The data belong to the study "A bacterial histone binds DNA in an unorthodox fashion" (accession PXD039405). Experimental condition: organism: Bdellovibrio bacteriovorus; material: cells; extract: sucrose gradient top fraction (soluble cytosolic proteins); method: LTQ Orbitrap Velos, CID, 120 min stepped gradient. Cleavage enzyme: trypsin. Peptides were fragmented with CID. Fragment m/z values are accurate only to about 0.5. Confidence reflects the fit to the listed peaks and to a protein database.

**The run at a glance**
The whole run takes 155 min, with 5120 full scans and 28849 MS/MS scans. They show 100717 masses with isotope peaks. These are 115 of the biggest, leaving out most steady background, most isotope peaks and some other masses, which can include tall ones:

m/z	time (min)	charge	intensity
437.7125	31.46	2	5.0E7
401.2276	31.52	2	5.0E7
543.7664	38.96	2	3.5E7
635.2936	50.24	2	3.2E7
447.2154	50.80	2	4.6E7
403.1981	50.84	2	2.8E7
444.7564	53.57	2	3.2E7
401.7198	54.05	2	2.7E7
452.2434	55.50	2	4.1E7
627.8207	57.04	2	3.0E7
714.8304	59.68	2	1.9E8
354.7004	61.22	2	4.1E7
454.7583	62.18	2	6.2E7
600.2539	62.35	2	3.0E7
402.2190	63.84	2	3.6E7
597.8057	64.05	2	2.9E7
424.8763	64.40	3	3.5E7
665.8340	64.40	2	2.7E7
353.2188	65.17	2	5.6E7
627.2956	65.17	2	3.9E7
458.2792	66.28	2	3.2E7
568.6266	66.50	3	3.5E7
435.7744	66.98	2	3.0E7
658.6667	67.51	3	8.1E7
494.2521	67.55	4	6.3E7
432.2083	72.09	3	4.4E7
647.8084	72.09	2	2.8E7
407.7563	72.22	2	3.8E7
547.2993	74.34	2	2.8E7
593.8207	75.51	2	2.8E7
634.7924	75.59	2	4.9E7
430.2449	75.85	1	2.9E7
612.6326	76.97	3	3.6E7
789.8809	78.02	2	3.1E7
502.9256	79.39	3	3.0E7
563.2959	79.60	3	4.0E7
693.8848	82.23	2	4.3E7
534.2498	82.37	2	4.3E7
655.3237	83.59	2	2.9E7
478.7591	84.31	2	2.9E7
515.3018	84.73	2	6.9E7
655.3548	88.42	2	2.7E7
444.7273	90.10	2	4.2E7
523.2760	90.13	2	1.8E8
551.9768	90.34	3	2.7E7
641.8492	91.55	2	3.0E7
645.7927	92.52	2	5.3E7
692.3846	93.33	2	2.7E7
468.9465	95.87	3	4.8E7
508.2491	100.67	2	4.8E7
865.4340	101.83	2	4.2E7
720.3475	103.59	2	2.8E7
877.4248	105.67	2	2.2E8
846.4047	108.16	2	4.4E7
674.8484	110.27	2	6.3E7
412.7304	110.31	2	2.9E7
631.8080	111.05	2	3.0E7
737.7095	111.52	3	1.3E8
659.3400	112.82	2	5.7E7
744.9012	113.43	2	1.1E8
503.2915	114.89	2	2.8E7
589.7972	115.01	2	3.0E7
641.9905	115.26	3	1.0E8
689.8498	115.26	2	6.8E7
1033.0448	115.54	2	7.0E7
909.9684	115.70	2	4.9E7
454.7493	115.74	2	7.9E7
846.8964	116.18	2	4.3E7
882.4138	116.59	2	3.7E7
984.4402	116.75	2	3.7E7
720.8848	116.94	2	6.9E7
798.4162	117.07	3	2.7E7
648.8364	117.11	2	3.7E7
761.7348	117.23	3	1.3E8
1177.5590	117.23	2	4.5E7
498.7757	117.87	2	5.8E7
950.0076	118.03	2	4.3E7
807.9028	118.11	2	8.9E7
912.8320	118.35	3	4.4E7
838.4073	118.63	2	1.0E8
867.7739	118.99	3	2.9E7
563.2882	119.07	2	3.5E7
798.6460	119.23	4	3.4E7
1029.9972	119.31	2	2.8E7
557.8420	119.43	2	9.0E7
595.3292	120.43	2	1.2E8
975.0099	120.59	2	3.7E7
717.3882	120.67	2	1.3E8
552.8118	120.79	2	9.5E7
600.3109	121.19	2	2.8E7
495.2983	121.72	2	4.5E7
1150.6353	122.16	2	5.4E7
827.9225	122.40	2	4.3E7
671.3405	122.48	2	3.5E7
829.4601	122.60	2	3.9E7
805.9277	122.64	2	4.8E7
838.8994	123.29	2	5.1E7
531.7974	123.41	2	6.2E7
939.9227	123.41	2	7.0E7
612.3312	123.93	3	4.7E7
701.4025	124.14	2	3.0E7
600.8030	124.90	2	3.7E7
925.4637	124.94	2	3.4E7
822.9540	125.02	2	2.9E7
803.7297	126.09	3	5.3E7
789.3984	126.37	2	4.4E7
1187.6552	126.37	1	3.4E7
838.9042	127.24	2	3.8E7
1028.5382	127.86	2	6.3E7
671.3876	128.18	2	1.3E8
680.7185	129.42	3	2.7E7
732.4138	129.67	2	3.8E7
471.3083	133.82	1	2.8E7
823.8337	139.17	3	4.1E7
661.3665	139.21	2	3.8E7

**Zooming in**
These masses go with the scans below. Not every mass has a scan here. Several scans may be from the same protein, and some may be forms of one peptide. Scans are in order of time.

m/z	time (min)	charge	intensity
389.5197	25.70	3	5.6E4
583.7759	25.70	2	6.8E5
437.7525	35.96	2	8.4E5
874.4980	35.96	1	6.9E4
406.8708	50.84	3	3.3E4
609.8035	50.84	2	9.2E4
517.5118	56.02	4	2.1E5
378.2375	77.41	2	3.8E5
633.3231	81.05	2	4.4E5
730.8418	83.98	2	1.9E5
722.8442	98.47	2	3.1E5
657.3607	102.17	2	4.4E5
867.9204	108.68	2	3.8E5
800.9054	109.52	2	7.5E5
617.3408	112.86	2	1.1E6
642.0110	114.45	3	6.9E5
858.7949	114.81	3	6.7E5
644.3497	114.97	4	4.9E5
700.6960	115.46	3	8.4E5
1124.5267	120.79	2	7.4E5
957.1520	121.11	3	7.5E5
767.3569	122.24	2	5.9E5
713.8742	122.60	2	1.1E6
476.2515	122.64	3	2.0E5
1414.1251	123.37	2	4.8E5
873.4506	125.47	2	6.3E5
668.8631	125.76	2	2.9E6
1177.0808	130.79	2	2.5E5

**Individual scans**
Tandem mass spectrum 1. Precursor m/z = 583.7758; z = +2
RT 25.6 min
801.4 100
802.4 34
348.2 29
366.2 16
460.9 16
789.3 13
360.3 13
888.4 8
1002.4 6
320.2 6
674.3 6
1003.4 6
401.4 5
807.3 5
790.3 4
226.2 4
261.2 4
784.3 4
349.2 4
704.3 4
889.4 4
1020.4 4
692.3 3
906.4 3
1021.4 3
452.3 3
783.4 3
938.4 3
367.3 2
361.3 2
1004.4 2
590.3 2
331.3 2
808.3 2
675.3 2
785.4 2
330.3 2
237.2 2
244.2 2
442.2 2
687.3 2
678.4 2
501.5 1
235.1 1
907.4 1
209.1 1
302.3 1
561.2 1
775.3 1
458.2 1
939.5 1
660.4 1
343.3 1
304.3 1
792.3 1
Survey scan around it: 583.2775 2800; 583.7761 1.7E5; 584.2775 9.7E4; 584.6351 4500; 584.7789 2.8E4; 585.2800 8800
Proposed peptides:
* EVHPNDDVNK	0.98
Ions assigned: 261.2 (y2), 348.2 (b3-H2O), 360.3 (y3), 361.3 (y3 13C), 366.2 (b3), 367.3 (b3 13C), 401.4 (y7++), 460.9 (y8-H2O++), 674.3 (b6-H2O), 692.3 (b6), 704.3 (y6), 783.4 (y7-H2O), 784.3 (y7-NH3), 785.4 (y7-NH3 13C), 789.3 (b7-H2O), 801.4 (y7), 802.4 (y7 13C), 807.3 (b7), 808.3 (b7 13C), 888.4 (b8-H2O), 906.4 (b8), 907.4 (b8 13C), 938.4 (y8), 939.5 (y8 13C), 1002.4 (b9-H2O), 1020.4 (b9), 1021.4 (b9 13C)

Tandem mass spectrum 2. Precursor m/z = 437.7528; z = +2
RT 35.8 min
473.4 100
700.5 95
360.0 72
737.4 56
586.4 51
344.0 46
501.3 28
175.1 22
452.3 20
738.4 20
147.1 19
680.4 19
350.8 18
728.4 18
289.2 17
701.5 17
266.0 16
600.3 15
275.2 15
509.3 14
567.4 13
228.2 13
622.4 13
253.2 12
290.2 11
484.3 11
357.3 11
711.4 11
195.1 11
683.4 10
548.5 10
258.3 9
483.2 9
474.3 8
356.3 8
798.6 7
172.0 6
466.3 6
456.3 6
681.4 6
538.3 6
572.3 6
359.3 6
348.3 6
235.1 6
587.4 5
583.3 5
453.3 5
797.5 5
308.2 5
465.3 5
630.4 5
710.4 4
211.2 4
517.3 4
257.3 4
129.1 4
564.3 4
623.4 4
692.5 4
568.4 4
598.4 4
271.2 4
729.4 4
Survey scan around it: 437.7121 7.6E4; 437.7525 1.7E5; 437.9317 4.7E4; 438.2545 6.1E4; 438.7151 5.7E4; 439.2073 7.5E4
Proposed peptides:
* SSNLVVQK	0.99
Ions assigned: 129.1 (y1-H2O), 147.1 (a2 or y1), 175.1 (b2), 257.3 (y2-H2O), 258.3 (y2-NH3), 271.2 (b3-H2O), 275.2 (y2), 289.2 (b3), 350.8 (y6++), 356.3 (y3-H2O), 357.3 (y3-NH3), 456.3 (y4-NH3), 473.4 (y4), 474.3 (y4 13C), 483.2 (b5-H2O), 484.3 (b5-NH3), 501.3 (b5), 572.3 (a6), 583.3 (b6-NH3), 586.4 (y5), 587.4 (y5 13C), 600.3 (b6), 683.4 (y6-NH3), 700.5 (y6), 701.5 (y6 13C), 710.4 (b7-H2O), 711.4 (b7-NH3), 728.4 (b7), 729.4 (b7 13C)

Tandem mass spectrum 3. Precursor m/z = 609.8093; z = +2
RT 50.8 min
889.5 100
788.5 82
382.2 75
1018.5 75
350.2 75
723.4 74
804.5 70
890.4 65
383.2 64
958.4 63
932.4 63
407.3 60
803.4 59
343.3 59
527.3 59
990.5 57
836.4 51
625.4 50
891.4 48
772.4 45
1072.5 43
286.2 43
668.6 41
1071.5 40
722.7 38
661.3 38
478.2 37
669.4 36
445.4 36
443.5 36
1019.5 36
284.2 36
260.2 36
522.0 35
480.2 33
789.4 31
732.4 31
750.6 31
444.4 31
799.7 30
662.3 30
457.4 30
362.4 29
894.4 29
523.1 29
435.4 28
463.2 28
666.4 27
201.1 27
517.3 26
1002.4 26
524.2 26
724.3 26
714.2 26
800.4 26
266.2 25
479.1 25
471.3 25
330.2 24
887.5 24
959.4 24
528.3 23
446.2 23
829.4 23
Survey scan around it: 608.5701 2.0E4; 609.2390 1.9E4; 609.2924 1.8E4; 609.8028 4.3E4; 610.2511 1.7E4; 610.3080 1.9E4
Proposed peptides:
* AEETYELVHK	0.90
Ions assigned: 201.1 (b2), 266.2 (y2-H2O), 284.2 (y2), 330.2 (b3), 445.4 (y7++), 625.4 (y5), 723.4 (b6), 724.3 (b6 13C), 788.5 (y6), 789.4 (y6 13C), 836.4 (b7), 889.5 (y7), 890.4 (y7 13C), 1018.5 (y8), 1019.5 (y8 13C), 1072.5 (b9)

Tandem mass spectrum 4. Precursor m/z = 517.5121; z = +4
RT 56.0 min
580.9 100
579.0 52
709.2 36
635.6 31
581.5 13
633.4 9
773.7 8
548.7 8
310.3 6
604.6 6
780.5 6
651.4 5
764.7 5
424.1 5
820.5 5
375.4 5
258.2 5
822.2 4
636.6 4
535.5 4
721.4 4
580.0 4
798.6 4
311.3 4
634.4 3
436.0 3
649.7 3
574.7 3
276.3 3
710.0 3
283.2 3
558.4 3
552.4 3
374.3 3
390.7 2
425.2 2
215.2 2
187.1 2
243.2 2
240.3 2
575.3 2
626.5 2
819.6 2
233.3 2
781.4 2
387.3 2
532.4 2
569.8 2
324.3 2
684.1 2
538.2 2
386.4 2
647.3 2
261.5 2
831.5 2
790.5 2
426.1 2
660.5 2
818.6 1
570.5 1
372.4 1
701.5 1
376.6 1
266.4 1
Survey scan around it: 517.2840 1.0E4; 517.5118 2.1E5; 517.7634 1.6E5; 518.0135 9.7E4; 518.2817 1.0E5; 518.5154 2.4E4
Proposed peptides:
* QGAAPPEFISTHPSDQTRK	0.95
Ions assigned: 535.5 (y9++), 579.0 (y10++), 580.9 (y15+++), 633.4 (b7-H2O), 634.4 (b7-H2O 13C), 635.6 (y11++), 651.4 (b7), 709.2 (y12++), 773.7 (y13++)

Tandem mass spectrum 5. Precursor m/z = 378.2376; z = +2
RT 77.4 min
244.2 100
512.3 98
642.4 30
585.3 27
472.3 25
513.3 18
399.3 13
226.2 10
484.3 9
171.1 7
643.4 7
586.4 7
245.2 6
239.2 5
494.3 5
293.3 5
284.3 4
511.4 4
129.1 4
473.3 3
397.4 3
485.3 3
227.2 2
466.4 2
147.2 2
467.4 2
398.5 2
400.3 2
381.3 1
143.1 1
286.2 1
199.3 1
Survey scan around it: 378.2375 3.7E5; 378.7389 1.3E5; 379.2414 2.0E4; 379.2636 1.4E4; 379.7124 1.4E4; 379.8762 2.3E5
Proposed peptides:
* LGLLDPK	0.99
Ions assigned: 129.1 (y1-H2O), 143.1 (a2), 147.2 (y1), 171.1 (b2), 226.2 (y2-H2O), 244.2 (y2), 284.3 (b3), 293.3 (y5++), 397.4 (b4), 472.3 (y4), 473.3 (y4 13C), 484.3 (a5), 494.3 (b5-H2O), 512.3 (b5), 513.3 (b5 13C), 585.3 (y5), 586.4 (y5 13C), 642.4 (y6), 643.4 (y6 13C)

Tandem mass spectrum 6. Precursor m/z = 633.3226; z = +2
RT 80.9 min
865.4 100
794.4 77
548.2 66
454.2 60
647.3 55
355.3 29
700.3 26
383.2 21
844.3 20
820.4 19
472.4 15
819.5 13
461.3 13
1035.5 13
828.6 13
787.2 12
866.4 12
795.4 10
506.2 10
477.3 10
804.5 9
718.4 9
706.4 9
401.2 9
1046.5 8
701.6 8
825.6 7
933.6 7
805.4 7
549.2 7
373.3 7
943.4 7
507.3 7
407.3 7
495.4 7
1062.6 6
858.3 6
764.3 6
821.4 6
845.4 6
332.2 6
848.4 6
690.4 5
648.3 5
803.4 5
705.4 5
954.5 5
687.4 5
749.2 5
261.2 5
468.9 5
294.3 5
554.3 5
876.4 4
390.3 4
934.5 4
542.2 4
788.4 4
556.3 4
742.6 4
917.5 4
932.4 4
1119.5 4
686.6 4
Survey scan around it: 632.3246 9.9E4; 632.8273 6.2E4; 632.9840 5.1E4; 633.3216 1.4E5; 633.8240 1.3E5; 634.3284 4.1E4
Proposed peptides:
* ETGIAFVSAENK	0.99
Ions assigned: 261.2 (y2), 383.2 (b4-H2O), 390.3 (y3), 401.2 (b4), 454.2 (b5-H2O), 461.3 (y4), 472.4 (b5), 548.2 (y5), 549.2 (y5 13C), 647.3 (y6), 648.3 (y6 13C), 700.3 (b7-H2O), 718.4 (b7), 794.4 (y7), 795.4 (y7 13C), 805.4 (b8), 865.4 (y8), 866.4 (y8 13C), 876.4 (b9), 1035.5 (y10)

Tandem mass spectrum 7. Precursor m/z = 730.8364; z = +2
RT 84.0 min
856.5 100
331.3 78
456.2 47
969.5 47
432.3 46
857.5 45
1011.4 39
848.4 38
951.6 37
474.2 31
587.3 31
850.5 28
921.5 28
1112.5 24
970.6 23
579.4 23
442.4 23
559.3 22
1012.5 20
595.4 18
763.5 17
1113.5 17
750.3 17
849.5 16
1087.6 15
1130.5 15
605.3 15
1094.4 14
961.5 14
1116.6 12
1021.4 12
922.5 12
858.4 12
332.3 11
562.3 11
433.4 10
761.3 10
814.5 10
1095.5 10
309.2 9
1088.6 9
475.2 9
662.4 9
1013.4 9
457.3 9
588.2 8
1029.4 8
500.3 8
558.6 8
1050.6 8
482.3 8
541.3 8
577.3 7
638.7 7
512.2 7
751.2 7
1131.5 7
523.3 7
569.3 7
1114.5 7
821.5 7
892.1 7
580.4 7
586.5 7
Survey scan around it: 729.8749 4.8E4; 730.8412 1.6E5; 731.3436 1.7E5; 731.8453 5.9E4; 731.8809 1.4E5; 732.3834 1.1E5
Proposed peptides:
* EGGTM(ox)IYNFTPSK	0.90
Ions assigned: 331.3 (y3), 432.3 (y4), 433.4 (y4 13C), 474.2 (b5-H2O), 475.2 (b5-H2O 13C), 577.3 (a6), 579.4 (y5), 580.4 (y5 13C), 587.3 (b6-H2O), 588.2 (b6-H2O 13C), 605.3 (b6), 750.3 (b7-H2O), 751.2 (b7-H2O 13C), 856.5 (y7), 857.5 (y7 13C), 969.5 (y8), 970.6 (y8 13C), 1011.4 (b9-H2O), 1029.4 (b9), 1112.5 (b10-H2O), 1116.6 (y9), 1130.5 (b10), 1131.5 (b10 13C)

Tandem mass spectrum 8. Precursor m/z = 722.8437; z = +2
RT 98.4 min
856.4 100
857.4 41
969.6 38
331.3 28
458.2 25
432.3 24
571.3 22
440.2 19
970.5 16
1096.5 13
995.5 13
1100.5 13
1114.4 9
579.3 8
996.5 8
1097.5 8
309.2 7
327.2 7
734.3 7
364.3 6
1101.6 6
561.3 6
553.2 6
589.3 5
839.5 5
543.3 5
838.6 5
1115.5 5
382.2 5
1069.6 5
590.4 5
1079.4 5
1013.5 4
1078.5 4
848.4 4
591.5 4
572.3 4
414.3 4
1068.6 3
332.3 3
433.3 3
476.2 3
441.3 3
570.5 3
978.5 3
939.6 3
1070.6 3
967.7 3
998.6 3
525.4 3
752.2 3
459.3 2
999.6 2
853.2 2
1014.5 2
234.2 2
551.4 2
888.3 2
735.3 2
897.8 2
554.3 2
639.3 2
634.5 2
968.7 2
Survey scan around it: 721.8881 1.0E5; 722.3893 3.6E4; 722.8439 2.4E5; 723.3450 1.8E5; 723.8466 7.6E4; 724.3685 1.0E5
Against scan 7, the neutral mass is about 15.99 Da lighter. Shared peaks include that scan's y3, y4, y5, y7 and y8. Moved by the same mass: scan 7's b6 to 589.3, b9 to 1013.5, b10 to 1114.4, y9 to 1100.5.
Proposed peptides:
* EGGTMIYNFTPSK	0.99
Ions assigned: 234.2 (y2), 327.2 (b4-H2O), 331.3 (y3), 414.3 (y4-H2O), 432.3 (y4), 433.3 (y4 13C), 458.2 (b5-H2O), 459.3 (b5-H2O 13C), 476.2 (b5), 571.3 (b6-H2O), 572.3 (b6-H2O 13C), 579.3 (y5), 589.3 (b6), 734.3 (b7-H2O), 735.3 (b7-H2O 13C), 839.5 (y7-NH3), 848.4 (b8-H2O), 856.4 (y7), 857.4 (y7 13C), 969.6 (y8), 970.5 (y8 13C), 995.5 (b9-H2O), 1013.5 (b9), 1014.5 (b9 13C), 1096.5 (b10-H2O), 1100.5 (y9), 1101.6 (y9 13C), 1114.4 (b10), 1115.5 (b10 13C)

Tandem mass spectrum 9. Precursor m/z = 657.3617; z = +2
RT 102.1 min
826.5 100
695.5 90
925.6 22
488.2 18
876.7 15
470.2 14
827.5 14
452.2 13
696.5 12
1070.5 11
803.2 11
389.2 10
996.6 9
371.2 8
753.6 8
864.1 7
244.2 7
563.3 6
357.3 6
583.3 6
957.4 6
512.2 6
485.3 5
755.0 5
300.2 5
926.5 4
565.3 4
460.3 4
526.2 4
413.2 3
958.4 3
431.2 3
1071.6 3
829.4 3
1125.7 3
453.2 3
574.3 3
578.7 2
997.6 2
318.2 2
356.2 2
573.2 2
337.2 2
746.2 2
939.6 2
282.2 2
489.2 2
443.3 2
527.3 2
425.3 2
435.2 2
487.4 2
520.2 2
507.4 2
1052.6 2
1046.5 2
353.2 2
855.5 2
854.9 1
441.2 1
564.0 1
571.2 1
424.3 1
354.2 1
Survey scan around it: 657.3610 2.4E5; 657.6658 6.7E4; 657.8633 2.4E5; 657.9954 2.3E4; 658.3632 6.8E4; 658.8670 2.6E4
Proposed peptides:
* STEAVMPIGALPK	0.99
Ions assigned: 244.2 (y2), 300.2 (b3-H2O), 318.2 (b3), 357.3 (y3), 371.2 (b4-H2O), 389.2 (b4), 460.3 (a5), 470.2 (b5-H2O), 485.3 (y5), 488.2 (b5), 489.2 (b5 13C), 563.3 (y11++), 695.5 (y7), 696.5 (y7 13C), 826.5 (y8), 827.5 (y8 13C), 829.4 (b8), 925.6 (y9), 926.5 (y9 13C), 957.4 (b10), 958.4 (b10 13C), 996.6 (y10), 997.6 (y10 13C), 1070.5 (b11), 1071.6 (b11 13C), 1125.7 (y11)

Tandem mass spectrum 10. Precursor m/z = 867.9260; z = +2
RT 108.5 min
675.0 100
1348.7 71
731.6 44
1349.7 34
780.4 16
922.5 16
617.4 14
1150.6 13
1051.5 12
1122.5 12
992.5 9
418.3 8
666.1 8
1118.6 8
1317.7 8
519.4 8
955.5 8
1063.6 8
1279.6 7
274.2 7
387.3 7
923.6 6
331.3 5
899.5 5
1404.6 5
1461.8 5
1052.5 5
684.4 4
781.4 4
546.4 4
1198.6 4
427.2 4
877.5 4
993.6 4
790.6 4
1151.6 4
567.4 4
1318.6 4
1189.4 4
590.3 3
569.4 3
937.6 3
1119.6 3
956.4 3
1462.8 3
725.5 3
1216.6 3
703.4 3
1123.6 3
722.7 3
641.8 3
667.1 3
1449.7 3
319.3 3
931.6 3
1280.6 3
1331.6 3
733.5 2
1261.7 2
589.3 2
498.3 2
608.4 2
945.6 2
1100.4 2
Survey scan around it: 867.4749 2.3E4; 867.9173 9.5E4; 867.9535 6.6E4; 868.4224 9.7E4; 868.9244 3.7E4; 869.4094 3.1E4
Proposed peptides:
* SWLPEAEAAYAQSPSK	0.99
Ions assigned: 274.2 (b2), 331.3 (y3), 387.3 (b3), 418.3 (y4), 546.4 (y5), 617.4 (y6), 666.1 (y13-H2O++), 675.0 (y13++), 684.4 (b6), 731.6 (y14++), 780.4 (y7), 781.4 (y7 13C), 922.5 (y9), 923.6 (y9 13C), 937.6 (b9-H2O), 955.5 (b9), 956.4 (b9 13C), 1051.5 (y10), 1052.5 (y10 13C), 1118.6 (b10), 1119.6 (b10 13C), 1122.5 (y11), 1123.6 (y11 13C), 1317.7 (b12), 1318.6 (b12 13C), 1331.6 (y13-NH3), 1348.7 (y13), 1349.7 (y13 13C), 1404.6 (b13), 1461.8 (y14), 1462.8 (y14 13C)

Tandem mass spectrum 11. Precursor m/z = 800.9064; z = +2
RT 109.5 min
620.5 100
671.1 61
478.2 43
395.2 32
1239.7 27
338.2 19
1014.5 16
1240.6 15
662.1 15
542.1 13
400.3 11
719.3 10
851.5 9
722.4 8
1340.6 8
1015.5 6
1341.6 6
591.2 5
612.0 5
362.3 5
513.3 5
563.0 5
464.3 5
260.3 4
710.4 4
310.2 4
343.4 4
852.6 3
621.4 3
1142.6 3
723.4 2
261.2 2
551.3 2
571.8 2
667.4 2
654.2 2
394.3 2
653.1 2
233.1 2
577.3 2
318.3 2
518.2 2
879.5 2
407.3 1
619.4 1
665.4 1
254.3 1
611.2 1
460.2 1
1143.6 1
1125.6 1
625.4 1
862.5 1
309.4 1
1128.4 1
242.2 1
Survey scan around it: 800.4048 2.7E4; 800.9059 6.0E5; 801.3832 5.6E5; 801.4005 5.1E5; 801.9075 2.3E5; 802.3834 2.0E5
Proposed peptides:
* FITPQYEGNSGFLK	0.99
Ions assigned: 260.3 (y2), 261.2 (b2), 362.3 (b3), 407.3 (y3), 464.3 (y4), 563.0 (y10-H2O++), 620.5 (y11++), 662.1 (y12-H2O++), 671.1 (y12++), 722.4 (y7), 723.4 (y7 13C), 851.5 (y8), 852.6 (y8 13C), 1014.5 (y9), 1015.5 (y9 13C), 1142.6 (y10), 1143.6 (y10 13C), 1239.7 (y11), 1240.6 (y11 13C), 1340.6 (y12), 1341.6 (b12)

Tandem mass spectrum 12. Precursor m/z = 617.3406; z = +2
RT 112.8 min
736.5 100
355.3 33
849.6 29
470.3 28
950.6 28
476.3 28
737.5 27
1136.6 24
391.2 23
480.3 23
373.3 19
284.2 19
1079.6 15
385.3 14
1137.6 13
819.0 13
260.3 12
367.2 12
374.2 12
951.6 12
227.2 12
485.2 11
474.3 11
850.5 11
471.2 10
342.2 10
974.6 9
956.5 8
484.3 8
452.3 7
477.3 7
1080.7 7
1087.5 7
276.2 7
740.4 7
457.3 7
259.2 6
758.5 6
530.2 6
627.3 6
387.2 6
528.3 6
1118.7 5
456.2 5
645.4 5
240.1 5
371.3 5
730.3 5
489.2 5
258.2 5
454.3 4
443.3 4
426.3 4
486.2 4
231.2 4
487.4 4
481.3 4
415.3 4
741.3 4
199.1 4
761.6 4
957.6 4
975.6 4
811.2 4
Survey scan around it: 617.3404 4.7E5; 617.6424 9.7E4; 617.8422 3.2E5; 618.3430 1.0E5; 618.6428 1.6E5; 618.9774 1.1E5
Proposed peptides:
* PGETIFLSEIK	0.99
Ions assigned: 260.3 (y2), 284.2 (b3), 367.2 (b4-H2O), 371.3 (y3-H2O), 385.3 (b4), 470.3 (a5), 476.3 (y4), 477.3 (y4 13C), 480.3 (b5-H2O), 481.3 (b5-H2O 13C), 627.3 (b6-H2O), 645.4 (b6), 736.5 (y6), 737.5 (y6 13C), 740.4 (b7-H2O), 741.3 (b7-H2O 13C), 758.5 (b7), 849.6 (y7), 850.5 (y7 13C), 950.6 (y8), 951.6 (y8 13C), 956.5 (b9-H2O), 957.6 (b9-H2O 13C), 974.6 (b9), 975.6 (b9 13C), 1079.6 (y9), 1080.7 (y9 13C), 1087.5 (b10), 1118.7 (y10-H2O), 1136.6 (y10), 1137.6 (y10 13C)

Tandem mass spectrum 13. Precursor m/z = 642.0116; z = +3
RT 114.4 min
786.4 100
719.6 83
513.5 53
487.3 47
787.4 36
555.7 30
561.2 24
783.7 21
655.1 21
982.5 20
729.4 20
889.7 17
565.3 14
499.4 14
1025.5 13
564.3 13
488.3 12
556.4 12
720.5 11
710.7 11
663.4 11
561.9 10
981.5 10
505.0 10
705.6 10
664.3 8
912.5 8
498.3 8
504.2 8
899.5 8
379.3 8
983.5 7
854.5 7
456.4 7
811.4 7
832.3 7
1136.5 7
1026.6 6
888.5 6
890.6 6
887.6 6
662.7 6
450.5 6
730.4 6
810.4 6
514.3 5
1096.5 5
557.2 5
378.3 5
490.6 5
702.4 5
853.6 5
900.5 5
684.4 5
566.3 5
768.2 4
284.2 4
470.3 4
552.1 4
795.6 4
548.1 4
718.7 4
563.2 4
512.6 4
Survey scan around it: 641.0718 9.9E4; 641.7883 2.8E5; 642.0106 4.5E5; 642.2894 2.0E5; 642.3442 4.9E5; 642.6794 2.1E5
Proposed peptides:
* GGNIRDGIELLGLEPENK	0.99
Ions assigned: 487.3 (y4), 488.3 (y4 13C), 498.3 (b5), 513.5 (b10++), 655.1 (b13++), 719.6 (b14++), 729.4 (y6), 730.4 (y6 13C), 786.4 (y7), 787.4 (y7 13C), 889.7 (b17++), 899.5 (y8), 900.5 (y8 13C), 912.5 (b9), 1025.5 (b10), 1026.6 (b10 13C)

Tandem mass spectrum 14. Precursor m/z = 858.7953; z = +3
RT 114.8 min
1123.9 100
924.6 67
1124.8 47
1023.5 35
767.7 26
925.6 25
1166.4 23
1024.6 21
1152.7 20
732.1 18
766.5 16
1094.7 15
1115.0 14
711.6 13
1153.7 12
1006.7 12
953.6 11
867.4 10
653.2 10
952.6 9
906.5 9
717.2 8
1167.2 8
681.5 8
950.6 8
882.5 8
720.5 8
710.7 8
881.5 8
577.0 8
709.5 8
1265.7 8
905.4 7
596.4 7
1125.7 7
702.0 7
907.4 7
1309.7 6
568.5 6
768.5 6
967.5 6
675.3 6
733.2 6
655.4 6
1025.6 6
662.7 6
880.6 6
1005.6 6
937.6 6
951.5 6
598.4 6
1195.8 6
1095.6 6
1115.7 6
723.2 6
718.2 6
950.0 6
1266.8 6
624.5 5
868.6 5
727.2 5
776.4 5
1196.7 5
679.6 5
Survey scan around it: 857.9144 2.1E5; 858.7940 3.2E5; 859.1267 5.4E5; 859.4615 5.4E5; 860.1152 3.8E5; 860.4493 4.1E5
Proposed peptides:
* NTLPHLYELALGGTAVGTGLNTHPK	0.99
Ions assigned: 596.4 (y5), 598.4 (y12++), 655.4 (y14++), 681.5 (b13-H2O++), 709.5 (y6), 717.2 (y21+++), 732.1 (b14-H2O++), 766.5 (y7), 767.7 (b15-H2O++), 776.4 (b15++), 867.4 (y8), 906.5 (y9-H2O), 907.4 (y9-H2O 13C), 924.6 (y9), 925.6 (y9 13C), 950.0 (y19++), 1005.6 (y10-H2O), 1006.7 (y20++), 1023.5 (y10), 1024.6 (y10 13C), 1094.7 (y11), 1095.6 (y11 13C), 1123.9 (y22++), 1152.7 (b10), 1153.7 (b10 13C), 1166.4 (b23++), 1195.8 (y12), 1196.7 (y12 13C), 1265.7 (b11), 1266.8 (b11 13C), 1309.7 (y14)

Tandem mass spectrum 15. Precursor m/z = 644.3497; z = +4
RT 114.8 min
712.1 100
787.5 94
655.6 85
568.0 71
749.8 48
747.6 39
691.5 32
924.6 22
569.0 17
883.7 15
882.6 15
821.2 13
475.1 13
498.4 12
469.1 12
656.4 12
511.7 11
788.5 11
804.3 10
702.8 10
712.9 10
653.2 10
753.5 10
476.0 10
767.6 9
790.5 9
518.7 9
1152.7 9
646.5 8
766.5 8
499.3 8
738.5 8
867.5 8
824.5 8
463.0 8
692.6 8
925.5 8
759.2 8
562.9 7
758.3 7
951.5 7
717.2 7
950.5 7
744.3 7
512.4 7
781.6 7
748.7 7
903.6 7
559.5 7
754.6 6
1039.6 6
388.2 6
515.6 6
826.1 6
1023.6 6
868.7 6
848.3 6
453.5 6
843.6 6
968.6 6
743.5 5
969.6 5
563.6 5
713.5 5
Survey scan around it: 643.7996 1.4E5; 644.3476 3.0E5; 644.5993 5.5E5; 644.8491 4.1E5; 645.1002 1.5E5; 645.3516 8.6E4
The same neutral mass as scan 14, in a different charge state and at about the same time. The peaks in common include that scan's b10, y7, y8, y9, y10 and y14++.
Proposed peptides:
* NTLPHLYELALGGTAVGTGLNTHPK	0.99
Ions assigned: 475.1 (y15+++), 512.4 (y10++), 646.5 (y14-H2O++), 655.6 (y14++), 712.1 (y15++), 738.5 (y16-H2O++), 747.6 (y16++), 749.8 (y22+++), 766.5 (y7), 767.6 (b15-H2O++), 787.5 (y23+++), 804.3 (y17++ or b24-H2O+++), 826.1 (b16++), 867.5 (y8), 924.6 (y9), 925.5 (y9 13C), 951.5 (b8-NH3), 968.6 (b8), 1023.6 (y10), 1152.7 (b10)

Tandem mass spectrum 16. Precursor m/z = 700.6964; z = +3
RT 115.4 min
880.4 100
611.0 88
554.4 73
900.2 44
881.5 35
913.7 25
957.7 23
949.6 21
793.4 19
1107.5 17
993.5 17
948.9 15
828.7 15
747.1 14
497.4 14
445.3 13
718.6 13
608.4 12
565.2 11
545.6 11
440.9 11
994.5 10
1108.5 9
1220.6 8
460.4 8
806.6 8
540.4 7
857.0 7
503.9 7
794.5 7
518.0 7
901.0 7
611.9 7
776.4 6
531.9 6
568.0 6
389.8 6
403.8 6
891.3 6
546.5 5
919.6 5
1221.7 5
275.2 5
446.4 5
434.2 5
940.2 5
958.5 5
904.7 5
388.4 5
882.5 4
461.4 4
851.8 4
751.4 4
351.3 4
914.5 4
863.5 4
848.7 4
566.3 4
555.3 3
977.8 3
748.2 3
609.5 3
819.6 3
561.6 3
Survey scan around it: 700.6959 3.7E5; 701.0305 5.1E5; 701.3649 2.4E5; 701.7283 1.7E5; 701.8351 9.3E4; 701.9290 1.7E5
Proposed peptides:
* GEDPPRVDQLISQGYGLAGK	0.99
Ions assigned: 275.2 (y3), 440.9 (y9++), 445.3 (y5), 446.4 (y5 13C), 497.4 (y10++), 608.4 (y6), 609.5 (y6 13C), 611.0 (b11++), 718.6 (b13++), 747.1 (b14++), 751.4 (b7), 776.4 (y8-NH3), 793.4 (y8), 794.5 (y8 13C), 828.7 (b15++), 857.0 (b16++), 863.5 (y9-NH3), 880.4 (y9), 881.5 (y9 13C), 900.2 (y17++), 913.7 (b17++), 957.7 (y18++), 993.5 (y10), 1107.5 (b10), 1108.5 (b10 13C), 1220.6 (b11), 1221.7 (b11 13C)

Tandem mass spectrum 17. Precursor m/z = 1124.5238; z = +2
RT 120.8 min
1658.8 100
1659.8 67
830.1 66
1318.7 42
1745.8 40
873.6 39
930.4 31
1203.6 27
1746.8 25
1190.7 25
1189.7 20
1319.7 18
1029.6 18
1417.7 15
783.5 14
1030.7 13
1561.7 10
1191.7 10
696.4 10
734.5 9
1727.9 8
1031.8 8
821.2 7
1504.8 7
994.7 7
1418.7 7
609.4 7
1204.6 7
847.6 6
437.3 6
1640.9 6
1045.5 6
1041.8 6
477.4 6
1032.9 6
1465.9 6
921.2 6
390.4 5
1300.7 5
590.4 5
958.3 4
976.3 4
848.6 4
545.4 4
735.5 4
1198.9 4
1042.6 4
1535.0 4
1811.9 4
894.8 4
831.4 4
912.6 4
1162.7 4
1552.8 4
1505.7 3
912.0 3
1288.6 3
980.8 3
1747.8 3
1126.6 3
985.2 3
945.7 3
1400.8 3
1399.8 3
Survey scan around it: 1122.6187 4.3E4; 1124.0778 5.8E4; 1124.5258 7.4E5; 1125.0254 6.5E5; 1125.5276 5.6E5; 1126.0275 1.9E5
Proposed peptides:
* FLEISPGSVDSGEFSSGDYVR	0.99
Ions assigned: 437.3 (y3), 590.4 (b5), 609.4 (y5), 696.4 (y6), 783.5 (y7), 830.1 (y16++), 831.4 (b8), 873.6 (y17++), 930.4 (y8), 994.7 (y19++), 1045.5 (b10), 1189.7 (b12), 1203.6 (y11), 1204.6 (y11 13C), 1318.7 (y12), 1319.7 (y12 13C), 1417.7 (y13), 1418.7 (y13 13C), 1465.9 (b14), 1504.8 (y14), 1505.7 (y14 13C), 1552.8 (b15), 1561.7 (y15), 1640.9 (y16-H2O), 1658.8 (y16), 1659.8 (y16 13C), 1727.9 (y17-H2O), 1745.8 (y17), 1746.8 (y17 13C), 1811.9 (b18)

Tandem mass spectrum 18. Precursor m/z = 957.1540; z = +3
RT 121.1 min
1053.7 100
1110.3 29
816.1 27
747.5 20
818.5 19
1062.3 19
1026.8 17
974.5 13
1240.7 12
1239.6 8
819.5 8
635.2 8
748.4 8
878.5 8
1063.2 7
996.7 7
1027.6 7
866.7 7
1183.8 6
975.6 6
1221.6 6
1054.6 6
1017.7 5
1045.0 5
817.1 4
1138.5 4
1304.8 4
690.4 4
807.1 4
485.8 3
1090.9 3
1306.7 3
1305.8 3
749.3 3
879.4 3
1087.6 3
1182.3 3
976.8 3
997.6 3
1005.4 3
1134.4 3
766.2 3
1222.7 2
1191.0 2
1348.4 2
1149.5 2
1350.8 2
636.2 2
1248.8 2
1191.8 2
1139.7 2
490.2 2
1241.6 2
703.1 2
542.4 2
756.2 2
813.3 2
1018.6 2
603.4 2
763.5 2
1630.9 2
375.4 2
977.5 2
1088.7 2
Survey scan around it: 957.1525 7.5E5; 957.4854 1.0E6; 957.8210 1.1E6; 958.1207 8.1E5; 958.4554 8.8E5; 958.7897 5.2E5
Proposed peptides:
* GVLLHGWDPYTPTQGC(cam)LGVAGSLDTVR	0.99
Ions assigned: 375.4 (y3), 490.2 (y4), 603.4 (y5), 690.4 (y6), 747.5 (y7), 748.4 (y7 13C), 763.5 (b7), 816.1 (y16++), 818.5 (y8), 819.5 (y8 13C), 878.5 (b8), 879.4 (b8 13C), 974.5 (y10), 975.6 (b9), 976.8 (b9 13C), 996.7 (y19++), 1026.8 (b19++), 1045.0 (y20-H2O++), 1053.7 (y20++ or b20-NH3++), 1062.3 (b20++), 1087.6 (y11), 1088.7 (y11 13C), 1138.5 (b10), 1139.7 (b10 13C), 1221.6 (b11-H2O), 1222.7 (b11-H2O 13C), 1239.6 (b11), 1304.8 (y13), 1305.8 (y13 13C), 1630.9 (y16)

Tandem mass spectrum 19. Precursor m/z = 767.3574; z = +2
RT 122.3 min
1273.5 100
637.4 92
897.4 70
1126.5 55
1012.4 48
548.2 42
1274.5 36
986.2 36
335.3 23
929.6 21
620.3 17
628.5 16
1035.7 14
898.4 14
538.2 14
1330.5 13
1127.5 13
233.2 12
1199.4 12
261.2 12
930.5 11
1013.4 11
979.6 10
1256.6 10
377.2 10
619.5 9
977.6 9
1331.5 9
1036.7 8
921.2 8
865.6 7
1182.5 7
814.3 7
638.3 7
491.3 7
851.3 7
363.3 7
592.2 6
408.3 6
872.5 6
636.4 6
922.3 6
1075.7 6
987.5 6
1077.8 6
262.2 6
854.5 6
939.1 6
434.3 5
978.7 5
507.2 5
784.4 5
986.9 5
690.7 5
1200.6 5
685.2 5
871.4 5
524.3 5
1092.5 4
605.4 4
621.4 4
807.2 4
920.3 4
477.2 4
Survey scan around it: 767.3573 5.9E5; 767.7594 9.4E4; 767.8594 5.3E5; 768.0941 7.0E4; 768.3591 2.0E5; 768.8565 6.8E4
Proposed peptides:
* FIFNDFSDGGVMGK	0.99
Ions assigned: 233.2 (a2), 261.2 (b2), 335.3 (y3), 408.3 (b3), 434.3 (y4), 491.3 (y5), 548.2 (y6), 620.3 (b5-NH3), 621.4 (b5-NH3 13C), 637.4 (y12++ or b5), 784.4 (b6), 871.4 (b7), 897.4 (y9), 898.4 (y9 13C), 986.2 (b8), 1012.4 (y10), 1013.4 (y10 13C), 1126.5 (y11), 1127.5 (y11 13C), 1182.5 (b11-NH3), 1199.4 (b11), 1200.6 (b11 13C), 1256.6 (y12-NH3), 1273.5 (y12), 1274.5 (y12 13C), 1330.5 (b12), 1331.5 (b12 13C)

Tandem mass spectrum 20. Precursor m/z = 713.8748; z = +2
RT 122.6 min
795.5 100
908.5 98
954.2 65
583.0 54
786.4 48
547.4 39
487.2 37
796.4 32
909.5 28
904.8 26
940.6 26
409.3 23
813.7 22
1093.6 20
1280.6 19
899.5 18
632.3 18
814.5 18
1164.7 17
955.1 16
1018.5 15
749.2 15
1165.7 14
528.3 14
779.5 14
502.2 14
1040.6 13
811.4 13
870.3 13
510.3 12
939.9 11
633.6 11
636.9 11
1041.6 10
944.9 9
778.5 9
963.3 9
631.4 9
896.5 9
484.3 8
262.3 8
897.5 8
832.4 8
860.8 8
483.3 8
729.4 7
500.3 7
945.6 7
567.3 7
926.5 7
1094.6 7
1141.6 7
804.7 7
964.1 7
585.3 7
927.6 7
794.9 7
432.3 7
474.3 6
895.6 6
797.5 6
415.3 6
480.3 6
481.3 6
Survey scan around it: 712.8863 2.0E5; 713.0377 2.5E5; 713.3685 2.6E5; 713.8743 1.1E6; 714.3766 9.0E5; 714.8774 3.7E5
Compared with scan 13, the neutral mass is about 497.28 Da lighter. Recurring here: that scan's y4, y6, y7 and y8. Moved by the same mass: that scan's b9 to 415.3 (b4 here), b10 to 528.3 (b5 here).
Proposed peptides:
* DGIELLGLEPENK	0.90
Ions assigned: 415.3 (b4), 487.2 (y4), 500.3 (a5), 510.3 (b5-H2O), 528.3 (b5), 729.4 (y6), 786.4 (y7), 811.4 (b8), 899.5 (y8), 940.6 (b9), 1141.6 (y10), 1280.6 (b12)

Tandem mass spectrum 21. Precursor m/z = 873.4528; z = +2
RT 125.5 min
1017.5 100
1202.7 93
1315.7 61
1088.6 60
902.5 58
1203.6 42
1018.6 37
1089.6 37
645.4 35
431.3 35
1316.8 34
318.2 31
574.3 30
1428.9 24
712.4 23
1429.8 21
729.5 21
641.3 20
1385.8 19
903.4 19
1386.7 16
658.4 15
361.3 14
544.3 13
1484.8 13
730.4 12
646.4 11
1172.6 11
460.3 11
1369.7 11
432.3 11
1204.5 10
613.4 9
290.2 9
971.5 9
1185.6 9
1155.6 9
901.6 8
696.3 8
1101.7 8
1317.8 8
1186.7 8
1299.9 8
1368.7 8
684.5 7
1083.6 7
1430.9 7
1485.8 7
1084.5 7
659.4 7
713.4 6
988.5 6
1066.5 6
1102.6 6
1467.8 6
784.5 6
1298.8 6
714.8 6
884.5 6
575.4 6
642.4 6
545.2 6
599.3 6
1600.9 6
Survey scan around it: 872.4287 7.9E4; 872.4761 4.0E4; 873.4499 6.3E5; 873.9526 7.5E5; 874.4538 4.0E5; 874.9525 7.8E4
Proposed peptides:
* MWILNADGSLANVVDK	0.99
Ions assigned: 290.2 (a2), 318.2 (b2), 361.3 (y3), 431.3 (b3), 432.3 (b3 13C), 460.3 (y4), 544.3 (b4), 545.2 (b4 13C), 574.3 (y5), 575.4 (y5 13C), 641.3 (b5-NH3), 642.4 (b5-NH3 13C), 645.4 (y6), 646.4 (y6 13C), 658.4 (b5), 659.4 (b5 13C), 712.4 (b6-NH3), 713.4 (b6-NH3 13C), 729.5 (b6), 730.4 (b6 13C), 902.5 (y9), 903.4 (y9 13C), 971.5 (b9-NH3), 988.5 (b9), 1017.5 (y10), 1018.6 (y10 13C), 1083.6 (b10-H2O), 1088.6 (y11), 1089.6 (y11 13C), 1101.7 (b10), 1102.6 (b10 13C), 1155.6 (b11-NH3), 1172.6 (b11), 1185.6 (y12-NH3), 1186.7 (y12-NH3 13C), 1202.7 (y12), 1203.6 (y12 13C), 1298.8 (y13-NH3), 1315.7 (y13), 1316.8 (y13 13C), 1368.7 (b13-NH3), 1385.8 (b13), 1386.7 (b13 13C), 1428.9 (y14), 1429.8 (y14 13C), 1467.8 (b14-NH3), 1484.8 (b14), 1485.8 (b14 13C)

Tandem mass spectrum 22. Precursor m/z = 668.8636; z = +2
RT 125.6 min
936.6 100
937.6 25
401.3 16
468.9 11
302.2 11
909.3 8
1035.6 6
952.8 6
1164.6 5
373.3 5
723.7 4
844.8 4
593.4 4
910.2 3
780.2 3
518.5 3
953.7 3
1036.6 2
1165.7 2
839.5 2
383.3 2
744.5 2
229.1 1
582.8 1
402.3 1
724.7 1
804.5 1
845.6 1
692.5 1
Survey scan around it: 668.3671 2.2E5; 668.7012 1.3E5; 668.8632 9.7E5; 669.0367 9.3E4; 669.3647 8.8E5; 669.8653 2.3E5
Proposed peptides:
* TAEVPFVDAFIK	0.99
Ions assigned: 302.2 (b3), 373.3 (a4), 383.3 (b4-H2O), 401.3 (b4), 402.3 (b4 13C), 468.9 (y8++), 518.5 (y9++), 593.4 (y5), 692.5 (y6), 744.5 (b7), 839.5 (y7), 936.6 (y8), 937.6 (y8 13C), 1035.6 (y9), 1036.6 (y9 13C), 1164.6 (y10), 1165.7 (y10 13C)

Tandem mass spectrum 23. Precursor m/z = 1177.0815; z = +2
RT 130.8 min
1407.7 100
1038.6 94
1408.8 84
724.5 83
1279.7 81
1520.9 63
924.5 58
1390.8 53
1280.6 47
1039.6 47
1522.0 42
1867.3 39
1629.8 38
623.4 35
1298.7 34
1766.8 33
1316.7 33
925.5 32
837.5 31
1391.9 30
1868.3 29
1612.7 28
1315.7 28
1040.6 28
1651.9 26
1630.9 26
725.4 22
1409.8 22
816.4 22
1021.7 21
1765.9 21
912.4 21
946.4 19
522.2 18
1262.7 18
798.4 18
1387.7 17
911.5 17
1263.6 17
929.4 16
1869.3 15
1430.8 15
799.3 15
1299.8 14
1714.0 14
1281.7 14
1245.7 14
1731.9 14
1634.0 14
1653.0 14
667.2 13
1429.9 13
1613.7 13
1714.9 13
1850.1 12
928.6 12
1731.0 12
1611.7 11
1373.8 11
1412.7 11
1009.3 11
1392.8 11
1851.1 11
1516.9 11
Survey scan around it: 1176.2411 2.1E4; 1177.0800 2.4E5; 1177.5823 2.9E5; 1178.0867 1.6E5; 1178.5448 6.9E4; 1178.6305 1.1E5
Proposed peptides:
* NEGSVTNMIQQLNSLTTNFNK	0.99
Ions assigned: 522.2 (y4), 623.4 (y5), 724.5 (y6), 725.4 (y6 13C), 816.4 (b8-NH3), 837.5 (y7), 924.5 (y8), 925.5 (y8 13C), 928.6 (b9-H2O), 929.4 (b9-NH3), 946.4 (b9), 1038.6 (y9), 1039.6 (y9 13C), 1262.7 (y11-NH3), 1263.6 (y11-NH3 13C), 1279.7 (y11), 1280.6 (y11 13C), 1298.7 (b12-NH3), 1299.8 (b12-NH3 13C), 1315.7 (b12), 1390.8 (y12-NH3), 1391.9 (y12-NH3 13C), 1407.7 (y12), 1408.8 (y12 13C), 1412.7 (b13-NH3), 1516.9 (b14), 1520.9 (y13), 1522.0 (y13 13C), 1612.7 (b15-NH3), 1613.7 (b15-NH3 13C), 1629.8 (b15), 1630.9 (b15 13C), 1651.9 (y14), 1653.0 (y14 13C), 1731.0 (b16), 1731.9 (b16 13C), 1765.9 (y15)

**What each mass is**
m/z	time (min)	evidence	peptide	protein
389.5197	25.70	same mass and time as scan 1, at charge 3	EVHPNDDVNK	fumC
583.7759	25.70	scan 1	EVHPNDDVNK	fumC
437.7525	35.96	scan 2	SSNLVVQK	Secreted protein (Q6MHH2)
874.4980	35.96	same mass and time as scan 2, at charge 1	SSNLVVQK	Secreted protein (Q6MHH2)
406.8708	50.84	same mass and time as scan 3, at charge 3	AEETYELVHK	ABC-type organic solvent resistance transport system substrate-bindin protein (Q6MGW6)
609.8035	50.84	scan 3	AEETYELVHK	ABC-type organic solvent resistance transport system substrate-bindin protein (Q6MGW6)
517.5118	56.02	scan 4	QGAAPPEFISTHPSDQTRK	Peptidase M48 domain-containing protein (Q6MLE4)
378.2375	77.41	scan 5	LGLLDPK	fumC
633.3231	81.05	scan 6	ETGIAFVSAENK	fumC
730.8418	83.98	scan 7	EGGTM(ox)IYNFTPSK	Secreted protein (Q6MHH2)
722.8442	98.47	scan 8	EGGTMIYNFTPSK	Secreted protein (Q6MHH2)
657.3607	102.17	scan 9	STEAVMPIGALPK	Secreted protein (Q6MHH2)
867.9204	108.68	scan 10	SWLPEAEAAYAQSPSK	Peptidase M48 domain-containing protein (Q6MLE4)
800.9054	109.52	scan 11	FITPQYEGNSGFLK	Secreted protein (Q6MHH2)
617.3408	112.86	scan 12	PGETIFLSEIK	rimM
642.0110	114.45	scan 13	GGNIRDGIELLGLEPENK	Secreted protein (Q6MHH2)
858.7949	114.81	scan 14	NTLPHLYELALGGTAVGTGLNTHPK	fumC
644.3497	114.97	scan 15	NTLPHLYELALGGTAVGTGLNTHPK	fumC
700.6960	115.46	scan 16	GEDPPRVDQLISQGYGLAGK	ABC-type organic solvent resistance transport system substrate-bindin protein (Q6MGW6)
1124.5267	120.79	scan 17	FLEISPGSVDSGEFSSGDYVR	ABC-type organic solvent resistance transport system substrate-bindin protein (Q6MGW6)
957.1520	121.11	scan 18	GVLLHGWDPYTPTQGC(cam)LGVAGSLDTVR	Secreted protein (Q6MHH2)
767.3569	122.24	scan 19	FIFNDFSDGGVMGK	Secreted protein (Q6MHH2)
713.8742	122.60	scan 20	DGIELLGLEPENK	Secreted protein (Q6MHH2)
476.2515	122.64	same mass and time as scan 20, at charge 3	DGIELLGLEPENK	Secreted protein (Q6MHH2)
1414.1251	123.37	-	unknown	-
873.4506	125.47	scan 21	MWILNADGSLANVVDK	Secreted protein (Q6MHH2)
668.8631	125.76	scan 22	TAEVPFVDAFIK	rimM
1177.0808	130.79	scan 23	NEGSVTNMIQQLNSLTTNFNK	ABC-type organic solvent resistance transport system substrate-bindin protein (Q6MGW6)

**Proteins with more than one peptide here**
- Scans 1, 5, 6, 14 and 15: 4 peptides of Fumarate hydratase class II (fumC, Q6MNE0). These scans cover residues 65-71, 129-138, 219-243 and 255-266 of its 466 residues.
- Scans 2, 7, 8, 9, 11, 13, 18, 19, 20 and 21: 9 peptides of Secreted protein (Bd3572, Q6MHH2). These scans cover residues 20-32, 47-60, 91-98, 227-256, 292-309, 315-341 and 364-376 of its 381 residues.
- Scans 3, 16, 17 and 23: 4 peptides of ABC-type organic solvent resistance transport system substrate-bindin protein (Bd3803, Q6MGW6). These scans cover residues 114-154, 162-182 and 222-231 of its 258 residues.
- Scans 4 and 10: 2 peptides of Peptidase M48 domain-containing protein (Bd2068, Q6MLE4). These scans cover residues 232-250 and 255-270 of its 278 residues.
- Scans 12 and 22: 2 peptides of Ribosome maturation factor RimM (rimM, Q6ML96). These scans cover residues 97-107 and 143-154 of its 177 residues.